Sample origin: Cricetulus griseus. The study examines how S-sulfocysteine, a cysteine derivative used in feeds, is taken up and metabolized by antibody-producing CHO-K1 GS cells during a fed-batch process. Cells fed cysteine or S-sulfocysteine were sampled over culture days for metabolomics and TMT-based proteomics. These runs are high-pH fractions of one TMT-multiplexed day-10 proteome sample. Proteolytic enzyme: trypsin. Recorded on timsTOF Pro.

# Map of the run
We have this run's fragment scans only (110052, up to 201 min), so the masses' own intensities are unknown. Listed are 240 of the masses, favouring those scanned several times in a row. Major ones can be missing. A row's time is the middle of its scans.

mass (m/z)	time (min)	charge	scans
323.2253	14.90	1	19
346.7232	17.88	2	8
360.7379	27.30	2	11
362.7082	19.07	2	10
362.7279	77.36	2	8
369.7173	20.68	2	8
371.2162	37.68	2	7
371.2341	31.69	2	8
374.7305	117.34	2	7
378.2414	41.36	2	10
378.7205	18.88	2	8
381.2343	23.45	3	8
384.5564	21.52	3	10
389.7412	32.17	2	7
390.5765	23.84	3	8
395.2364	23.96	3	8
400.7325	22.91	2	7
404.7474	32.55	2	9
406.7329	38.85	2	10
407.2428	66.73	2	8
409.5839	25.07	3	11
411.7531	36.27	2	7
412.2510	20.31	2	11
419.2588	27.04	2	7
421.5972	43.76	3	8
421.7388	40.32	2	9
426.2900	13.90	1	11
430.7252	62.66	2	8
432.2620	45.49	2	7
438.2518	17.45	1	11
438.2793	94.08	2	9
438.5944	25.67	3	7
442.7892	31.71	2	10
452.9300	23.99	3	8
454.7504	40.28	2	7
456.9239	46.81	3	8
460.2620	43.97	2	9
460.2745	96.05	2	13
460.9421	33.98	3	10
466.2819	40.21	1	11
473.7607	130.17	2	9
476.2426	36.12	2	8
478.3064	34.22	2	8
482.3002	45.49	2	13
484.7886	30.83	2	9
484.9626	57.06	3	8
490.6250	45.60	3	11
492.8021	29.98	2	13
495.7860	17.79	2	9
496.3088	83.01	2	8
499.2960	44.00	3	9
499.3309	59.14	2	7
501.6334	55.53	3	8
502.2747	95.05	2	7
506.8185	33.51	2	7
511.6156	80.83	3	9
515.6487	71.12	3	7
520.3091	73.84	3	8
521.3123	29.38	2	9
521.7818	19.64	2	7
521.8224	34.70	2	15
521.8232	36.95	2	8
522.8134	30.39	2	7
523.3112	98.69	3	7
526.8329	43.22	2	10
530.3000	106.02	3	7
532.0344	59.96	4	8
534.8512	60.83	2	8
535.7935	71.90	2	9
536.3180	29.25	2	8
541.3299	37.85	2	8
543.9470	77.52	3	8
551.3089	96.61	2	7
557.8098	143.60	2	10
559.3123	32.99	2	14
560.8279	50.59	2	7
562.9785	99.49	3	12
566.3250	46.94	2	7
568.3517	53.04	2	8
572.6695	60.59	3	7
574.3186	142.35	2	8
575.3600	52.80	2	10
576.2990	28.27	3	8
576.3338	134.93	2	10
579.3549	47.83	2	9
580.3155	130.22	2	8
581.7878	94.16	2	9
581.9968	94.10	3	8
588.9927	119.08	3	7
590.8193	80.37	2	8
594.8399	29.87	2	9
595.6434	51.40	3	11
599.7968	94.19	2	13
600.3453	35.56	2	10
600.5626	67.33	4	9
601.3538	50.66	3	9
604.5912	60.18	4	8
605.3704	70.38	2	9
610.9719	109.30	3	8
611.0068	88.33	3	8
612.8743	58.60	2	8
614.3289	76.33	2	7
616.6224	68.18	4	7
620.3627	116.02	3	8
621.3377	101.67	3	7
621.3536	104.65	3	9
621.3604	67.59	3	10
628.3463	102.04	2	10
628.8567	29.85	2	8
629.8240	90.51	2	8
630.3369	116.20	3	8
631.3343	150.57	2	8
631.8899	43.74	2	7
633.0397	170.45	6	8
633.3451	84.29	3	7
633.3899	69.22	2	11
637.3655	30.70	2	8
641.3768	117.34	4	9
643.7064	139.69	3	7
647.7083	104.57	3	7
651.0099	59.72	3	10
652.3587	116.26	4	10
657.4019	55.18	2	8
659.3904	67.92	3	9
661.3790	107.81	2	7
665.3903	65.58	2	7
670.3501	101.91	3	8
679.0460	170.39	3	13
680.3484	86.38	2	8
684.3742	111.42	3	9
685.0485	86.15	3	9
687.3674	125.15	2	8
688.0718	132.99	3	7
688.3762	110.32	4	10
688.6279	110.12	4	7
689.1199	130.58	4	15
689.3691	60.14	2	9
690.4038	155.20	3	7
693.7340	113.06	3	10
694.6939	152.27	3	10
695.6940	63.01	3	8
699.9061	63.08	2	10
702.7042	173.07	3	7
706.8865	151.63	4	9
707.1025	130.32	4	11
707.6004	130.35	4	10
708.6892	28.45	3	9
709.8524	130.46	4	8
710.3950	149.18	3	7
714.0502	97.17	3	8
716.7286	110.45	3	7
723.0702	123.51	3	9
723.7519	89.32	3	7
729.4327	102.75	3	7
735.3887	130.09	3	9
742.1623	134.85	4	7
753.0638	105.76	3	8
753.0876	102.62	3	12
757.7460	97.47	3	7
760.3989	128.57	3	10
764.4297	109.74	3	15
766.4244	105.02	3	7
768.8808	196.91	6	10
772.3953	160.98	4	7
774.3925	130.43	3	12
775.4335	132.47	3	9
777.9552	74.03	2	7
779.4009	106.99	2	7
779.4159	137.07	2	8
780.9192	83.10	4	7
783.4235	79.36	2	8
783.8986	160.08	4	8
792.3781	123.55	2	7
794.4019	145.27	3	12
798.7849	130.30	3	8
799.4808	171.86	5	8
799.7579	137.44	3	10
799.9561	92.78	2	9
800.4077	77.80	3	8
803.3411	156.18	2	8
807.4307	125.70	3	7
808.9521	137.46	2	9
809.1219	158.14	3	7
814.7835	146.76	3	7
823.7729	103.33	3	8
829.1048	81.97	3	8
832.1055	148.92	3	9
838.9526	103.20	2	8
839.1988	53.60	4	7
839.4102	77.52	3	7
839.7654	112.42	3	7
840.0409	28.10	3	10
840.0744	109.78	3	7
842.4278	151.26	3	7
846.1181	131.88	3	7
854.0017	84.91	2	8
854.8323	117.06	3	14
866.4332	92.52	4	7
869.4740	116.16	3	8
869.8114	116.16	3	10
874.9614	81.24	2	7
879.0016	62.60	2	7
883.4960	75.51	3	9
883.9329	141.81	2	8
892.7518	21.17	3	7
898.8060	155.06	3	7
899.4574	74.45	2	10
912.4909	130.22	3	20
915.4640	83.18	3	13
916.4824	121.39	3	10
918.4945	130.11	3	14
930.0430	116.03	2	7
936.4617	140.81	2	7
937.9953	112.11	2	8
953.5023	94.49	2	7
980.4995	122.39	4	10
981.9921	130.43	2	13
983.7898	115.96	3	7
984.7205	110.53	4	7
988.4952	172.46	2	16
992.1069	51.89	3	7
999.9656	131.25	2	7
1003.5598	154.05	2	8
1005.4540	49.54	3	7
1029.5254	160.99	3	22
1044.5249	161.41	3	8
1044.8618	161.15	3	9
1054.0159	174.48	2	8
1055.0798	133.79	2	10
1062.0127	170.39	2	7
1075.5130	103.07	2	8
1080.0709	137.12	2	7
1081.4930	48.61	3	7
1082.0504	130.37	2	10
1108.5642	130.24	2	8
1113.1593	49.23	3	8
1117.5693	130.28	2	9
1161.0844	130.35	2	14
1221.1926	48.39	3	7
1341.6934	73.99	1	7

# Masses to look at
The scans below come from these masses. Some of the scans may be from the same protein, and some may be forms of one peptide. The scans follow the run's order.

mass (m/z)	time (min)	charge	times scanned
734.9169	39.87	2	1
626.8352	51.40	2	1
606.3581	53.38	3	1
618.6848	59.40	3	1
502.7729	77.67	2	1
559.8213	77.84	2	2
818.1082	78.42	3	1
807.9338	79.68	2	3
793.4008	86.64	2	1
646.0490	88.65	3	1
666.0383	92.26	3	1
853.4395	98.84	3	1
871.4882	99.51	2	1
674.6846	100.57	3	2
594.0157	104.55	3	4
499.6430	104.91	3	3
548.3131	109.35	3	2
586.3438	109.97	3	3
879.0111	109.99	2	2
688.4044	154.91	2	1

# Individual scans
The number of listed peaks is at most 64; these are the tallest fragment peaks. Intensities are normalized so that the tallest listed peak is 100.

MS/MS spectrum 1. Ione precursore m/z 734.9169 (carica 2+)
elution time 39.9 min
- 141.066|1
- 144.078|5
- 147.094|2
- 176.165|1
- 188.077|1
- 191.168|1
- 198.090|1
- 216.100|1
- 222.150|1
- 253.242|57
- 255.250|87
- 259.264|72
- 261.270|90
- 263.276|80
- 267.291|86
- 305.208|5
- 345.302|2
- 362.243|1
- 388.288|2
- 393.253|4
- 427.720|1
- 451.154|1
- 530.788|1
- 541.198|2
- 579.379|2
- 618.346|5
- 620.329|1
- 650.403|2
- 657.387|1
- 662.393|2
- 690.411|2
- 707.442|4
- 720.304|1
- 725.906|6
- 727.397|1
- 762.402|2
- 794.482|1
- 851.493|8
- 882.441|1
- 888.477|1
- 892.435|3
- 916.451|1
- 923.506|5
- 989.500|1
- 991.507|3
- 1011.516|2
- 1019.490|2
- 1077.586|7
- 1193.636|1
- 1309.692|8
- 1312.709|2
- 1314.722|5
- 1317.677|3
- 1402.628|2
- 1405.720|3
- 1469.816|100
ID: (tmtpro)-SPEGSQQK(tmtpro) - 90%
Peak labels:
530.79: y7-NH3++
579.38: y2
618.35: b3
690.41: y3-NH3
707.44: y3
725.91: parent-H2O++
762.40: b5
794.48: y4
851.49: y5
1077.59: y7

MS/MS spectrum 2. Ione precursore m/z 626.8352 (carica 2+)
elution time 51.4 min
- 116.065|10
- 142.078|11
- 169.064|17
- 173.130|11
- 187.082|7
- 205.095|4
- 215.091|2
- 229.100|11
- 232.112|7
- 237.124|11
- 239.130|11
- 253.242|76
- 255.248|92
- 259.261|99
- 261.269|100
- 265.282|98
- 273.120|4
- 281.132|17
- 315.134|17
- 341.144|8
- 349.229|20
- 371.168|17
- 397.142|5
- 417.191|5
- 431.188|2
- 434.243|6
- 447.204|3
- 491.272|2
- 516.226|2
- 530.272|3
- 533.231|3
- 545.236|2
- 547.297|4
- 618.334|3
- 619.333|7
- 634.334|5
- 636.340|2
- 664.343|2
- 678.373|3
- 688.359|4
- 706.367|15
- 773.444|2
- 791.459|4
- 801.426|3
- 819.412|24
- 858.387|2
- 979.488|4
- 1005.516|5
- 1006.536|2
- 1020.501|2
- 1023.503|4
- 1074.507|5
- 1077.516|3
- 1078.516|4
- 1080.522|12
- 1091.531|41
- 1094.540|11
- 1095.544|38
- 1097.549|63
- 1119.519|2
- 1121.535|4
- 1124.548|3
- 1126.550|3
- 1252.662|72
ID: (tmtpro)-EGQSIC(cam)VR - 90%
Peak labels:
417.19: y3-NH3
491.27: b2
530.27: y4-NH3
547.30: y4
618.33: parent-NH3++
619.33: b3
634.33: y5
678.37: a4
688.36: b4-H2O
706.37: b4
819.41: y7
979.49: b6
1252.66: parent

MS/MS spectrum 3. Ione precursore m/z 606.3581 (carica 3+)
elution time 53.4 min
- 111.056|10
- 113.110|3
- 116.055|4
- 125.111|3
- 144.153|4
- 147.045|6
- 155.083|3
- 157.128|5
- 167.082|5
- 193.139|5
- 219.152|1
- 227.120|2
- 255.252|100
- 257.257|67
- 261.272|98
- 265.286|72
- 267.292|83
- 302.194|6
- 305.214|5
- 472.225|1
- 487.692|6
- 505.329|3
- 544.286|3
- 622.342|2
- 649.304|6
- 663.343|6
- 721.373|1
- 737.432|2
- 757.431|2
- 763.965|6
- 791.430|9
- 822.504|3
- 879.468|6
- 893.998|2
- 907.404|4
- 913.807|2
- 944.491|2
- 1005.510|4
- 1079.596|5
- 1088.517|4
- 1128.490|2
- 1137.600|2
ID: none found

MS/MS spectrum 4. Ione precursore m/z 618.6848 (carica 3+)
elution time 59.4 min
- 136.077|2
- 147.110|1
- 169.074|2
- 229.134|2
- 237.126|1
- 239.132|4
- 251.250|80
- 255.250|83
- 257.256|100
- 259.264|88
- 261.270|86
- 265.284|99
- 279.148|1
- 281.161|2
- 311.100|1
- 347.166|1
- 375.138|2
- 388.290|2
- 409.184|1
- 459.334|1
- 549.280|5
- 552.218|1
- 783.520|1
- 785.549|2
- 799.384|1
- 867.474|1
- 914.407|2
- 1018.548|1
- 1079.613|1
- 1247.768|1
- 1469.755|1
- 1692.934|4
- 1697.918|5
ID: (tmtpro)-EDYSDK(tmtpro)GK(tmtpro) - 90%
Peak labels:
136.08: imm. Y
549.28: b2
799.38: b4
914.41: b5

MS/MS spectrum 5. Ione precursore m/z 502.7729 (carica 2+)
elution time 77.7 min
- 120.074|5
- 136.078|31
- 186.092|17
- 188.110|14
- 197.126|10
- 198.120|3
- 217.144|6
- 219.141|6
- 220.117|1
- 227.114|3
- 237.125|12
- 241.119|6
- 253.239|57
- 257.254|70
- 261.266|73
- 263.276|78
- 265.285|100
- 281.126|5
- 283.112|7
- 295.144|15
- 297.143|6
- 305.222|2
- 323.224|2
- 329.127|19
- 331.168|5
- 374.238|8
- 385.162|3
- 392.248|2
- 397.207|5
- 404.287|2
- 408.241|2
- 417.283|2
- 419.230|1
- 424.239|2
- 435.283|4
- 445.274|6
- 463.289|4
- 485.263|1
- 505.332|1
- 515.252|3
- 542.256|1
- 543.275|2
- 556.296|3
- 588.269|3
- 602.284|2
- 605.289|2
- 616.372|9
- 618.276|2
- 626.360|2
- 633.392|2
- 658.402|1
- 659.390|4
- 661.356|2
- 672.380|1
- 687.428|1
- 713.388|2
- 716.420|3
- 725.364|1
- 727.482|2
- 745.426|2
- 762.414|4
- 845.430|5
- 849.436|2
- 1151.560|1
ID: no confident match

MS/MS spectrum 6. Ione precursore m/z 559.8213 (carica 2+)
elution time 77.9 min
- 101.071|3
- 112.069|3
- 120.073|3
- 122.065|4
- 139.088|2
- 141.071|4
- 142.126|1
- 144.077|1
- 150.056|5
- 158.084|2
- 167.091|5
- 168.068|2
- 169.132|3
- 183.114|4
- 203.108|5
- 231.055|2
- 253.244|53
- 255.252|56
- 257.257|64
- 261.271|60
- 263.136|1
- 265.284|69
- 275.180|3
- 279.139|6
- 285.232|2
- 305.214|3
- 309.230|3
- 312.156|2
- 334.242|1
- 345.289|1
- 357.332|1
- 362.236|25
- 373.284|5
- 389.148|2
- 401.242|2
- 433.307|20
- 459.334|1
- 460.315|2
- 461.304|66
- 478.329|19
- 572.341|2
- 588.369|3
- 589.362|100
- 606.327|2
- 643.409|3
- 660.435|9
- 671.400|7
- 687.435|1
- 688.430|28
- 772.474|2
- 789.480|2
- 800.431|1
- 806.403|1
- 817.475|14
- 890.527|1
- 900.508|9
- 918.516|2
ID: unknown

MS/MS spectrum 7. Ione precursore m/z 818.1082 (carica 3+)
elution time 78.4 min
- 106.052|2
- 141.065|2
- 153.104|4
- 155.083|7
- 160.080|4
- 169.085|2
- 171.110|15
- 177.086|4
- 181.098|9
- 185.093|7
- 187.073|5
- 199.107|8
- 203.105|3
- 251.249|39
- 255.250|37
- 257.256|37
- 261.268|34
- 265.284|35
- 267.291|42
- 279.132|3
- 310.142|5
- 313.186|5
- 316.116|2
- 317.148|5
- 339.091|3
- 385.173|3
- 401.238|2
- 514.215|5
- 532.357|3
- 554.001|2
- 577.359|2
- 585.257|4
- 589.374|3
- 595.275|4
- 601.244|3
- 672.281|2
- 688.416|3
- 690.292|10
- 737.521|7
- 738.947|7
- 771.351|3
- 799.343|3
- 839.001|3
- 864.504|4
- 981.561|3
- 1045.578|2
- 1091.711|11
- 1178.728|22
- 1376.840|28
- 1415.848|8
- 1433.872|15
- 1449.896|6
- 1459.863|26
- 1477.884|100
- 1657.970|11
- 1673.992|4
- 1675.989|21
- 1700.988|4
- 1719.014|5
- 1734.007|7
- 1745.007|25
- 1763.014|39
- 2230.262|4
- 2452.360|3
ID: (tmtpro)-K(tmtpro)PASVSPTTPTSPTEGEAS - 99%
Peak labels:
177.09: y2
181.10: PT-H2O internal
185.09: SP internal
199.11: PT internal
316.12: EGE internal
385.17: PTEG internal
514.22: PTEGE internal
672.28: y7-H2O
690.29: y7
737.52: b1
1045.58: b15++
1091.71: b5
1178.73: b6
1376.84: b8
1449.90: a9
1459.86: b9-H2O
1477.88: b9
1657.97: b11-H2O
1675.99: b11
1745.01: b12-H2O
1763.01: b12

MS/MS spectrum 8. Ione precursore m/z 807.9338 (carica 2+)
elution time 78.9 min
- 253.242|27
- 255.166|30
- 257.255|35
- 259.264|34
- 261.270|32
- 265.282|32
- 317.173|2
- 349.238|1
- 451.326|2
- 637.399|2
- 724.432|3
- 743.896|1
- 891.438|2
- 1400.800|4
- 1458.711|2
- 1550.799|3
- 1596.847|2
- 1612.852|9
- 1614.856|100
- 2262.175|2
ID: (ac)-GDEK(tmtpro)DSWK(tmtpro) - 90%
Peak labels:
637.40: y2
724.43: y3
891.44: b5
1400.80: y6
1614.86: parent

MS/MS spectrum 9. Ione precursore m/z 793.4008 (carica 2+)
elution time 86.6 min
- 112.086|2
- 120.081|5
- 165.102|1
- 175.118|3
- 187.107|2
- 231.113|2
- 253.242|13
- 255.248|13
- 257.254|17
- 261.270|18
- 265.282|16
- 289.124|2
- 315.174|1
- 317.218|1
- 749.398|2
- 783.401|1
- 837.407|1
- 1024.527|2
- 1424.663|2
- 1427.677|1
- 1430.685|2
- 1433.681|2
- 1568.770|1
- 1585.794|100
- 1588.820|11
ID: (tmtpro)-SVEEFQC(cam)LNR - 90%
Peak labels:
112.09: imm. R-NH3
120.08: imm. F
175.12: y1
749.40: b4
837.41: y6
1024.53: b6
1585.79: parent

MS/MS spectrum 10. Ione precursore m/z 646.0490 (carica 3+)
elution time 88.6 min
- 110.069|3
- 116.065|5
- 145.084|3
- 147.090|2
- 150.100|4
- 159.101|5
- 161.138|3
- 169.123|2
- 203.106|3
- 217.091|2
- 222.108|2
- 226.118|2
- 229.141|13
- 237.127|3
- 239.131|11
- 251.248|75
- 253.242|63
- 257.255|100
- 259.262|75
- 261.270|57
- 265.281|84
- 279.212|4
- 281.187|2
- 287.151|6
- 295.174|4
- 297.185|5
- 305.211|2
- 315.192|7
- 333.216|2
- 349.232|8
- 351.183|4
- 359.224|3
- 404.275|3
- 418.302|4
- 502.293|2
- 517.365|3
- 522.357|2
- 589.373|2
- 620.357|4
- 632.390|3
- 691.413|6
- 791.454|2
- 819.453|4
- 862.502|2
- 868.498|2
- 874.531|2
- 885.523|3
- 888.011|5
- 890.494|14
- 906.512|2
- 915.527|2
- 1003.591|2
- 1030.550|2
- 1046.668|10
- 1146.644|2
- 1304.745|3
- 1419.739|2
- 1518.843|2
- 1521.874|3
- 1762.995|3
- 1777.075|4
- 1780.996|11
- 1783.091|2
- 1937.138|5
ID: (tmtpro)-LVDEEPQLTK(tmtpro)R - 90%
Peak labels:
418.30: b1
517.37: b2
632.39: b3
890.49: b5
1046.67: y6
1304.75: y8
1518.84: y10

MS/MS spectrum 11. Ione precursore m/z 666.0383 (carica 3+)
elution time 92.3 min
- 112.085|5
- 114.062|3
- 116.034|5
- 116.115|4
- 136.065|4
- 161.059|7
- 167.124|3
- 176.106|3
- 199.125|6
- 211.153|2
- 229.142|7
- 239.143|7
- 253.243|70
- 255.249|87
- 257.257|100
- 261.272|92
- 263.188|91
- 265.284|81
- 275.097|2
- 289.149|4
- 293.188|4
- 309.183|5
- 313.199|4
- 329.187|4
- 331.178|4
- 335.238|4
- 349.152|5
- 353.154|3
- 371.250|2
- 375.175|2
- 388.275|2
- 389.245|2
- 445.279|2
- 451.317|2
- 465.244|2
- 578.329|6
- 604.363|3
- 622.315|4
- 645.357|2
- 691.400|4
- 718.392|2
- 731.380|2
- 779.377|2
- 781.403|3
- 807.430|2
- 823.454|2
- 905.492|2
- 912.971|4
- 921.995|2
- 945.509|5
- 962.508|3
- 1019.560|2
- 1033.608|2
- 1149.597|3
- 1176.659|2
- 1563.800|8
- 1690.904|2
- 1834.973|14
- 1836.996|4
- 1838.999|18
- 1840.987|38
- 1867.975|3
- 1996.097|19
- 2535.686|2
ID: (tmtpro)-C(cam)LLDRVPEEEK(tmtpro) - 90%
Peak labels:
451.32: y1
465.24: b1
578.33: b2
691.40: b3
945.51: b5-NH3
1996.10: parent

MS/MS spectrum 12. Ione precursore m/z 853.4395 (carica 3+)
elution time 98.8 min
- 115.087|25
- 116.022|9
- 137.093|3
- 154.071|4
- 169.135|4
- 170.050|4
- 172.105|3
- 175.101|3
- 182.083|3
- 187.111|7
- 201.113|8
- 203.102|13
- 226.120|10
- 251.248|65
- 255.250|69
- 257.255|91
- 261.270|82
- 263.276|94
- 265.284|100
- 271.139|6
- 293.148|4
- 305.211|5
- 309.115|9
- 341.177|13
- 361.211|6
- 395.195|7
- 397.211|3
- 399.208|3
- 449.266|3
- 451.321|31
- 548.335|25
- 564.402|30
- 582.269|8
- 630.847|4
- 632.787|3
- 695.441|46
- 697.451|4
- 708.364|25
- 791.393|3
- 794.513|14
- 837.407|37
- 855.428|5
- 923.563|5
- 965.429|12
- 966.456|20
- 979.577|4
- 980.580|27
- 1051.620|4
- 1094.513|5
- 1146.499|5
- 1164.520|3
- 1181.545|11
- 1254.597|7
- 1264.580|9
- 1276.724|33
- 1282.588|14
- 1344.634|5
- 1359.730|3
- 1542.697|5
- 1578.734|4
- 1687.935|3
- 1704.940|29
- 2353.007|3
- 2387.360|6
ID: (tmtpro)-SGVC(cam)EEQSTPQAGEVMLK(tmtpro) - 99%
Peak labels:
449.27: b2
451.32: y1
548.34: b3
564.40: y2
695.44: y3
708.36: b4
794.51: y4
837.41: b5
923.56: y5
966.46: b6
980.58: y6
1051.62: y7
1094.51: b7
1164.52: b8-NH3
1181.55: b8
1254.60: a9
1264.58: b9-H2O
1276.72: y9
1282.59: b9
1578.73: b12

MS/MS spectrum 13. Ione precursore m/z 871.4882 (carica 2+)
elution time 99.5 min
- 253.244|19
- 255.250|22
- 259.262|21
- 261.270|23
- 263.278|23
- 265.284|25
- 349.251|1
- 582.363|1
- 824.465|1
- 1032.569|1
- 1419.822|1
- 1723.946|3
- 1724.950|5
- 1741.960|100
ID: (tmtpro)-LELEENQMK(tmtpro) - 85% / anything else - 15%
Peak labels:
582.36: y2
824.47: y4
1032.57: b6
1741.96: parent

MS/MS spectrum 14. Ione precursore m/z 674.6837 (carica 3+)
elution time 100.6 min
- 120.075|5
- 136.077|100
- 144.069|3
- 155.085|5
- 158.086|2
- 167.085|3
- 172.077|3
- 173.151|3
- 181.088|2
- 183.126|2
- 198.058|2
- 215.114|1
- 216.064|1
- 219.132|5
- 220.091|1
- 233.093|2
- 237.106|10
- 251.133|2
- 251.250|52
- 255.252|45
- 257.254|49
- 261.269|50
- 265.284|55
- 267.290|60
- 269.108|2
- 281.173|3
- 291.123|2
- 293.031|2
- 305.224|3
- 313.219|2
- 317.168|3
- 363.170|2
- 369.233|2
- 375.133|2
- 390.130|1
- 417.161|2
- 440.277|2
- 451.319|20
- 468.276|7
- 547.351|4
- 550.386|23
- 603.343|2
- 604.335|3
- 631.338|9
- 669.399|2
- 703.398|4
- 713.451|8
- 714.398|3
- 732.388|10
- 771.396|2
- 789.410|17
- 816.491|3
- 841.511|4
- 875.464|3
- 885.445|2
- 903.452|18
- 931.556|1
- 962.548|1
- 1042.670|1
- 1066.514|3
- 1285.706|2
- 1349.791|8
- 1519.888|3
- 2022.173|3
ID: (tmtpro)-YYTGNYDQYVK(tmtpro) - 99%
Peak labels:
136.08: imm. Y
451.32: y1
468.28: b1
550.39: y2
603.34: a2
631.34: b2
713.45: y3
732.39: b3
771.40: b4-H2O
789.41: b4
841.51: y4
885.45: b5-H2O
903.45: b5
1066.51: b6

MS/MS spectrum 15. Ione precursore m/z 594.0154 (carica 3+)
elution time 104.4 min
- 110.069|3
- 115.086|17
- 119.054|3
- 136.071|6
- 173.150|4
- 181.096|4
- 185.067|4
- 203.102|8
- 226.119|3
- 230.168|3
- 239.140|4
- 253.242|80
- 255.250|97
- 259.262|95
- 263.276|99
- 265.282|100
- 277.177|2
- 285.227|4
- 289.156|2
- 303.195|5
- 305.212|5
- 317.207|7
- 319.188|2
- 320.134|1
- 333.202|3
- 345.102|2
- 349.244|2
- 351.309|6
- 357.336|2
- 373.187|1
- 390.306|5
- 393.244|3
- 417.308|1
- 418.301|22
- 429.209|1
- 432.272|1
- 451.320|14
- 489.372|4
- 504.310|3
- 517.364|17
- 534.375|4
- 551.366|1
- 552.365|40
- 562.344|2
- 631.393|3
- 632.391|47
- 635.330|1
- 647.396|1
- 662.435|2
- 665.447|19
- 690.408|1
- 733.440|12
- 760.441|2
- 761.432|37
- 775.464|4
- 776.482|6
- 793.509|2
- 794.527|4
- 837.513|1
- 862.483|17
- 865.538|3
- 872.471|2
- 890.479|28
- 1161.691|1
Compared with scan 10, the neutral mass is about 156.10 Da lighter. The peaks in common include that scan's b1, b2, b3 and b5.
ID: (tmtpro)-LVDEEPQLTK(tmtpro) - 99%
Peak labels:
305.21: tag ion
390.31: a1
418.30: b1
451.32: y1
489.37: a2
517.36: b2
552.37: y2
632.39: b3
665.45: y3
733.44: a4
761.43: b4
776.48: y4-NH3
793.51: y4
862.48: a5
872.47: b5-H2O
890.48: b5

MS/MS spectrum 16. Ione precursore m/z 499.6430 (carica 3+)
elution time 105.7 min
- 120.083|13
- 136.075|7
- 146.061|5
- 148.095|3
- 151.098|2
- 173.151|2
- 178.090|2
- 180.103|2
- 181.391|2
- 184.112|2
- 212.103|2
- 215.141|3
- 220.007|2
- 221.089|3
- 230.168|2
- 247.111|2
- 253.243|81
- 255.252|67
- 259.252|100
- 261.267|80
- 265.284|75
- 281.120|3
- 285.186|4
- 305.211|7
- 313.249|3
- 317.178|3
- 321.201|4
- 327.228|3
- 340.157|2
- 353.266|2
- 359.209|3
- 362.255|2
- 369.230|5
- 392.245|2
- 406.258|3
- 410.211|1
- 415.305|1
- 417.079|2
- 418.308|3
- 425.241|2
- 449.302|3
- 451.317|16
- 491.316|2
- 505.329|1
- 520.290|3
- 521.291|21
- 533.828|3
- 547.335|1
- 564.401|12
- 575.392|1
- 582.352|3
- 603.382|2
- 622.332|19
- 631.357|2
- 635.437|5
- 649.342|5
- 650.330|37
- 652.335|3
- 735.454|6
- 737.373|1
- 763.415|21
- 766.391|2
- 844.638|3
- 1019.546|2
ID: (tmtpro)-TDEIVALK(tmtpro) - 99%
Peak labels:
305.21: tag ion
406.26: b1
451.32: y1
521.29: b2
564.40: y2
622.33: a3
635.44: y3
650.33: b3
763.42: b4

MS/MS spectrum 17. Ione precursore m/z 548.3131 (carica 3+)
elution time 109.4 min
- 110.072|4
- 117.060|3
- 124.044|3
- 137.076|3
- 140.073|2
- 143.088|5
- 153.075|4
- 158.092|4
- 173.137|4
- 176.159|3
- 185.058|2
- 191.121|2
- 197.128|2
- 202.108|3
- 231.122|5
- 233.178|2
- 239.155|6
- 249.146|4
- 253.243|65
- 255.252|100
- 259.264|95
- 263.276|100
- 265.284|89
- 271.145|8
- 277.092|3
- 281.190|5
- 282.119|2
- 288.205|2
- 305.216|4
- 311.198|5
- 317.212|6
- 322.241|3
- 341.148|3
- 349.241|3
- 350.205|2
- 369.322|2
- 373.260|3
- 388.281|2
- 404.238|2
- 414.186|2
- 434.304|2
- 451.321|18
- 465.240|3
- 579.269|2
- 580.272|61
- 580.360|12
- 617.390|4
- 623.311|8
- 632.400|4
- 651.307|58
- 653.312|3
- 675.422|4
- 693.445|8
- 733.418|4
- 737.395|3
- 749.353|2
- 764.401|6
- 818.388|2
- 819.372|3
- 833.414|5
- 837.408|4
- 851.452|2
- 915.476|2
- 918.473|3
ID: (tmtpro)-C(cam)DAISVLEK(tmtpro) - 70% / (tmtpro)-C(cam)DAVSILEK(tmtpro) - 10% / anything else - 20%
Different peptides fit this precursor.
Peak labels for the leading candidate:
305.22: tag ion
451.32: y1
465.24: b1
580.27: b2
580.36: y2
623.31: a3
651.31: b3
693.45: y3
764.40: b4
833.41: b5-H2O

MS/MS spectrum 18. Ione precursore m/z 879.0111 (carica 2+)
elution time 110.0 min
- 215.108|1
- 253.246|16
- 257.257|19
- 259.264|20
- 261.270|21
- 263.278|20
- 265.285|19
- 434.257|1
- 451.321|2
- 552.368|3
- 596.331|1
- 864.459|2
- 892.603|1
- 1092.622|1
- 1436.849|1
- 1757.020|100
ID: (tmtpro)-ETTEVDLLTK(tmtpro) - 90%
Peak labels:
434.26: b1
451.32: y1
552.37: y2
864.46: b5
1757.02: parent

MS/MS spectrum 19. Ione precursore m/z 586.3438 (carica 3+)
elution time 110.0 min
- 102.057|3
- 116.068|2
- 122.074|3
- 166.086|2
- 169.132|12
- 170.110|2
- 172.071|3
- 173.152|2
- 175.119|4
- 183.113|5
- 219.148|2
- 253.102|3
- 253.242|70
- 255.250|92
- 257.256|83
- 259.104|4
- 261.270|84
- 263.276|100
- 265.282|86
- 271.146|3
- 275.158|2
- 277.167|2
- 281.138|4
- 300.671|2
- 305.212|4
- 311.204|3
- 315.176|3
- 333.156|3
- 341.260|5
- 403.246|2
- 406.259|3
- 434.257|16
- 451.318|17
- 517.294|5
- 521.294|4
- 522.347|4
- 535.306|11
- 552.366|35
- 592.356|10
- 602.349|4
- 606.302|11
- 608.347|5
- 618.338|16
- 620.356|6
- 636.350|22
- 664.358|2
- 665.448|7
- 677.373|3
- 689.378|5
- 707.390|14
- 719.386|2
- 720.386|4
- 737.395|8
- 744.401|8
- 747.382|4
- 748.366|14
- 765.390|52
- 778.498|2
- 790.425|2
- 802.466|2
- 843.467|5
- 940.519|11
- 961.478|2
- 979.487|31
The same neutral mass as scan 18, at another charge and at about the same time. Recurring here: scan 18's b1, y1 and y2.
ID: (tmtpro)-ETTEVDLLTK(tmtpro) - 99%
Peak labels:
305.21: tag ion
406.26: a1
434.26: b1
451.32: y1
517.29: b2-H2O
535.31: b2
552.37: y2
618.34: b3-H2O
636.35: b3
665.45: y3
737.40: a4
747.38: b4-H2O
765.39: b4
961.48: b6-H2O
979.49: b6

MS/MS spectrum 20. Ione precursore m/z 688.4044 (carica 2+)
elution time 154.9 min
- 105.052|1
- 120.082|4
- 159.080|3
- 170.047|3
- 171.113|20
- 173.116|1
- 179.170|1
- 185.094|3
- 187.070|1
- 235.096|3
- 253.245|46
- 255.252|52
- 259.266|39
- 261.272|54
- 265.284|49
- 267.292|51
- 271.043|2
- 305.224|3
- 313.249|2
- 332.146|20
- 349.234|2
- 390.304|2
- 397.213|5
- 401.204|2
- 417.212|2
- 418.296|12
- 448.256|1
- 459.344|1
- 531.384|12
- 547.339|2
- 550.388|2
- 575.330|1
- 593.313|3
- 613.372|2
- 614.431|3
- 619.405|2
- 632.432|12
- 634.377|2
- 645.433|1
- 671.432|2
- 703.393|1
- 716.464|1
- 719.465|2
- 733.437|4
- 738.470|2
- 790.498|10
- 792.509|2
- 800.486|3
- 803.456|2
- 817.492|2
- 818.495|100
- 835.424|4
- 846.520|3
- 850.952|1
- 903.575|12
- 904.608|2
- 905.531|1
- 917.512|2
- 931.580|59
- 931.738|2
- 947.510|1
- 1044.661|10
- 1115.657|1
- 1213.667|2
ID: (tmtpro)-LLTGELLPTD - 99%
Peak labels:
235.10: y2
332.15: y3
390.30: a1
401.20: LTGE internal
418.30: b1
531.38: b2
632.43: b3
790.50: a5
800.49: b5-H2O
818.50: b5
931.58: b6
1044.66: b7

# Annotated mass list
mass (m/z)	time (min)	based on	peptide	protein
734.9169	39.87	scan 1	(tmtpro)-SPEGSQQK(tmtpro)	Copper-transporting ATPase 1 (G3HNY2)
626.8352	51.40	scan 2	(tmtpro)-EGQSIC(cam)VR	Prmt5
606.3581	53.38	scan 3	no label	-
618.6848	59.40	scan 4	(tmtpro)-EDYSDK(tmtpro)GK(tmtpro)	Cyclin-dependent kinase 11B (A0A9J7F985)
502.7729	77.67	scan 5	no label	-
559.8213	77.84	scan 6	no label	-
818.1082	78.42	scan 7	(tmtpro)-K(tmtpro)PASVSPTTPTSPTEGEAS	Dync1li1
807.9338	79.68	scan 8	(ac)-GDEK(tmtpro)DSWK(tmtpro)	Cyclin-dependent kinase 11B (A0A9J7F985)
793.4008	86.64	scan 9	(tmtpro)-SVEEFQC(cam)LNR	Cyclin-dependent kinase 11B (A0A9J7F985)
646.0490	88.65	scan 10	(tmtpro)-LVDEEPQLTK(tmtpro)R	ATP-binding cassette sub-family F member 2 (A0A9J7H8T9)
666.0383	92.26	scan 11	(tmtpro)-C(cam)LLDRVPEEEK(tmtpro)	Prmt5
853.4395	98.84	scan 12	(tmtpro)-SGVC(cam)EEQSTPQAGEVMLK(tmtpro)	Copper-transporting ATPase 1 (G3HNY2)
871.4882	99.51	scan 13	(tmtpro)-LELEENQMK(tmtpro)	ATP-binding cassette sub-family F member 2 (A0A9J7H8T9)
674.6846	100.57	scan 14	(tmtpro)-YYTGNYDQYVK(tmtpro)	ATP-binding cassette sub-family F member 2 (A0A9J7H8T9)
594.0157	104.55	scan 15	(tmtpro)-LVDEEPQLTK(tmtpro)	ATP-binding cassette sub-family F member 2 (A0A9J7H8T9)
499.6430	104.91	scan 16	(tmtpro)-TDEIVALK(tmtpro)	Cyclin-dependent kinase 11B (A0A9J7F985)
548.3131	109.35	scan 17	(tmtpro)-C(cam)DAISVLEK(tmtpro) (uncertain)	Dync1li1, if the peptide is right
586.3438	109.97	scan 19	(tmtpro)-ETTEVDLLTK(tmtpro)	ATP-binding cassette sub-family F member 2 (A0A9J7H8T9)
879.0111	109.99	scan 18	(tmtpro)-ETTEVDLLTK(tmtpro)	ATP-binding cassette sub-family F member 2 (A0A9J7H8T9)
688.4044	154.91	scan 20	(tmtpro)-LLTGELLPTD	ATP-binding cassette sub-family F member 2 (A0A9J7H8T9)

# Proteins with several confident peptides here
- Scans 1 and 12: 2 peptides of Copper-transporting ATPase 1 (I79_012483, G3HNY2). These scans cover residues 153-170 and 258-265 of its 1457 residues.
- Scans 2 and 11: 2 peptides of Protein arginine N-methyltransferase 5 (Prmt5, A0A8C2M5Z9). These scans cover residues 344-354 and 594-601 of its 637 residues.
- Scans 4, 8, 9 and 16: 4 peptides of Cyclin-dependent kinase 11B (LOC118237656, A0A9J7F985). These scans cover residues 2-9, 220-227, 424-433 and 450-457 of its 785 residues.
- Scans 10, 13, 14, 15, 18, 19 and 20: 6 peptides of ATP-binding cassette sub-family F member 2 (LOC100760577, A0A9J7H8T9). These scans cover residues 51-60, 307-317, 320-328, 444-453 and 611-621 of its 625 residues.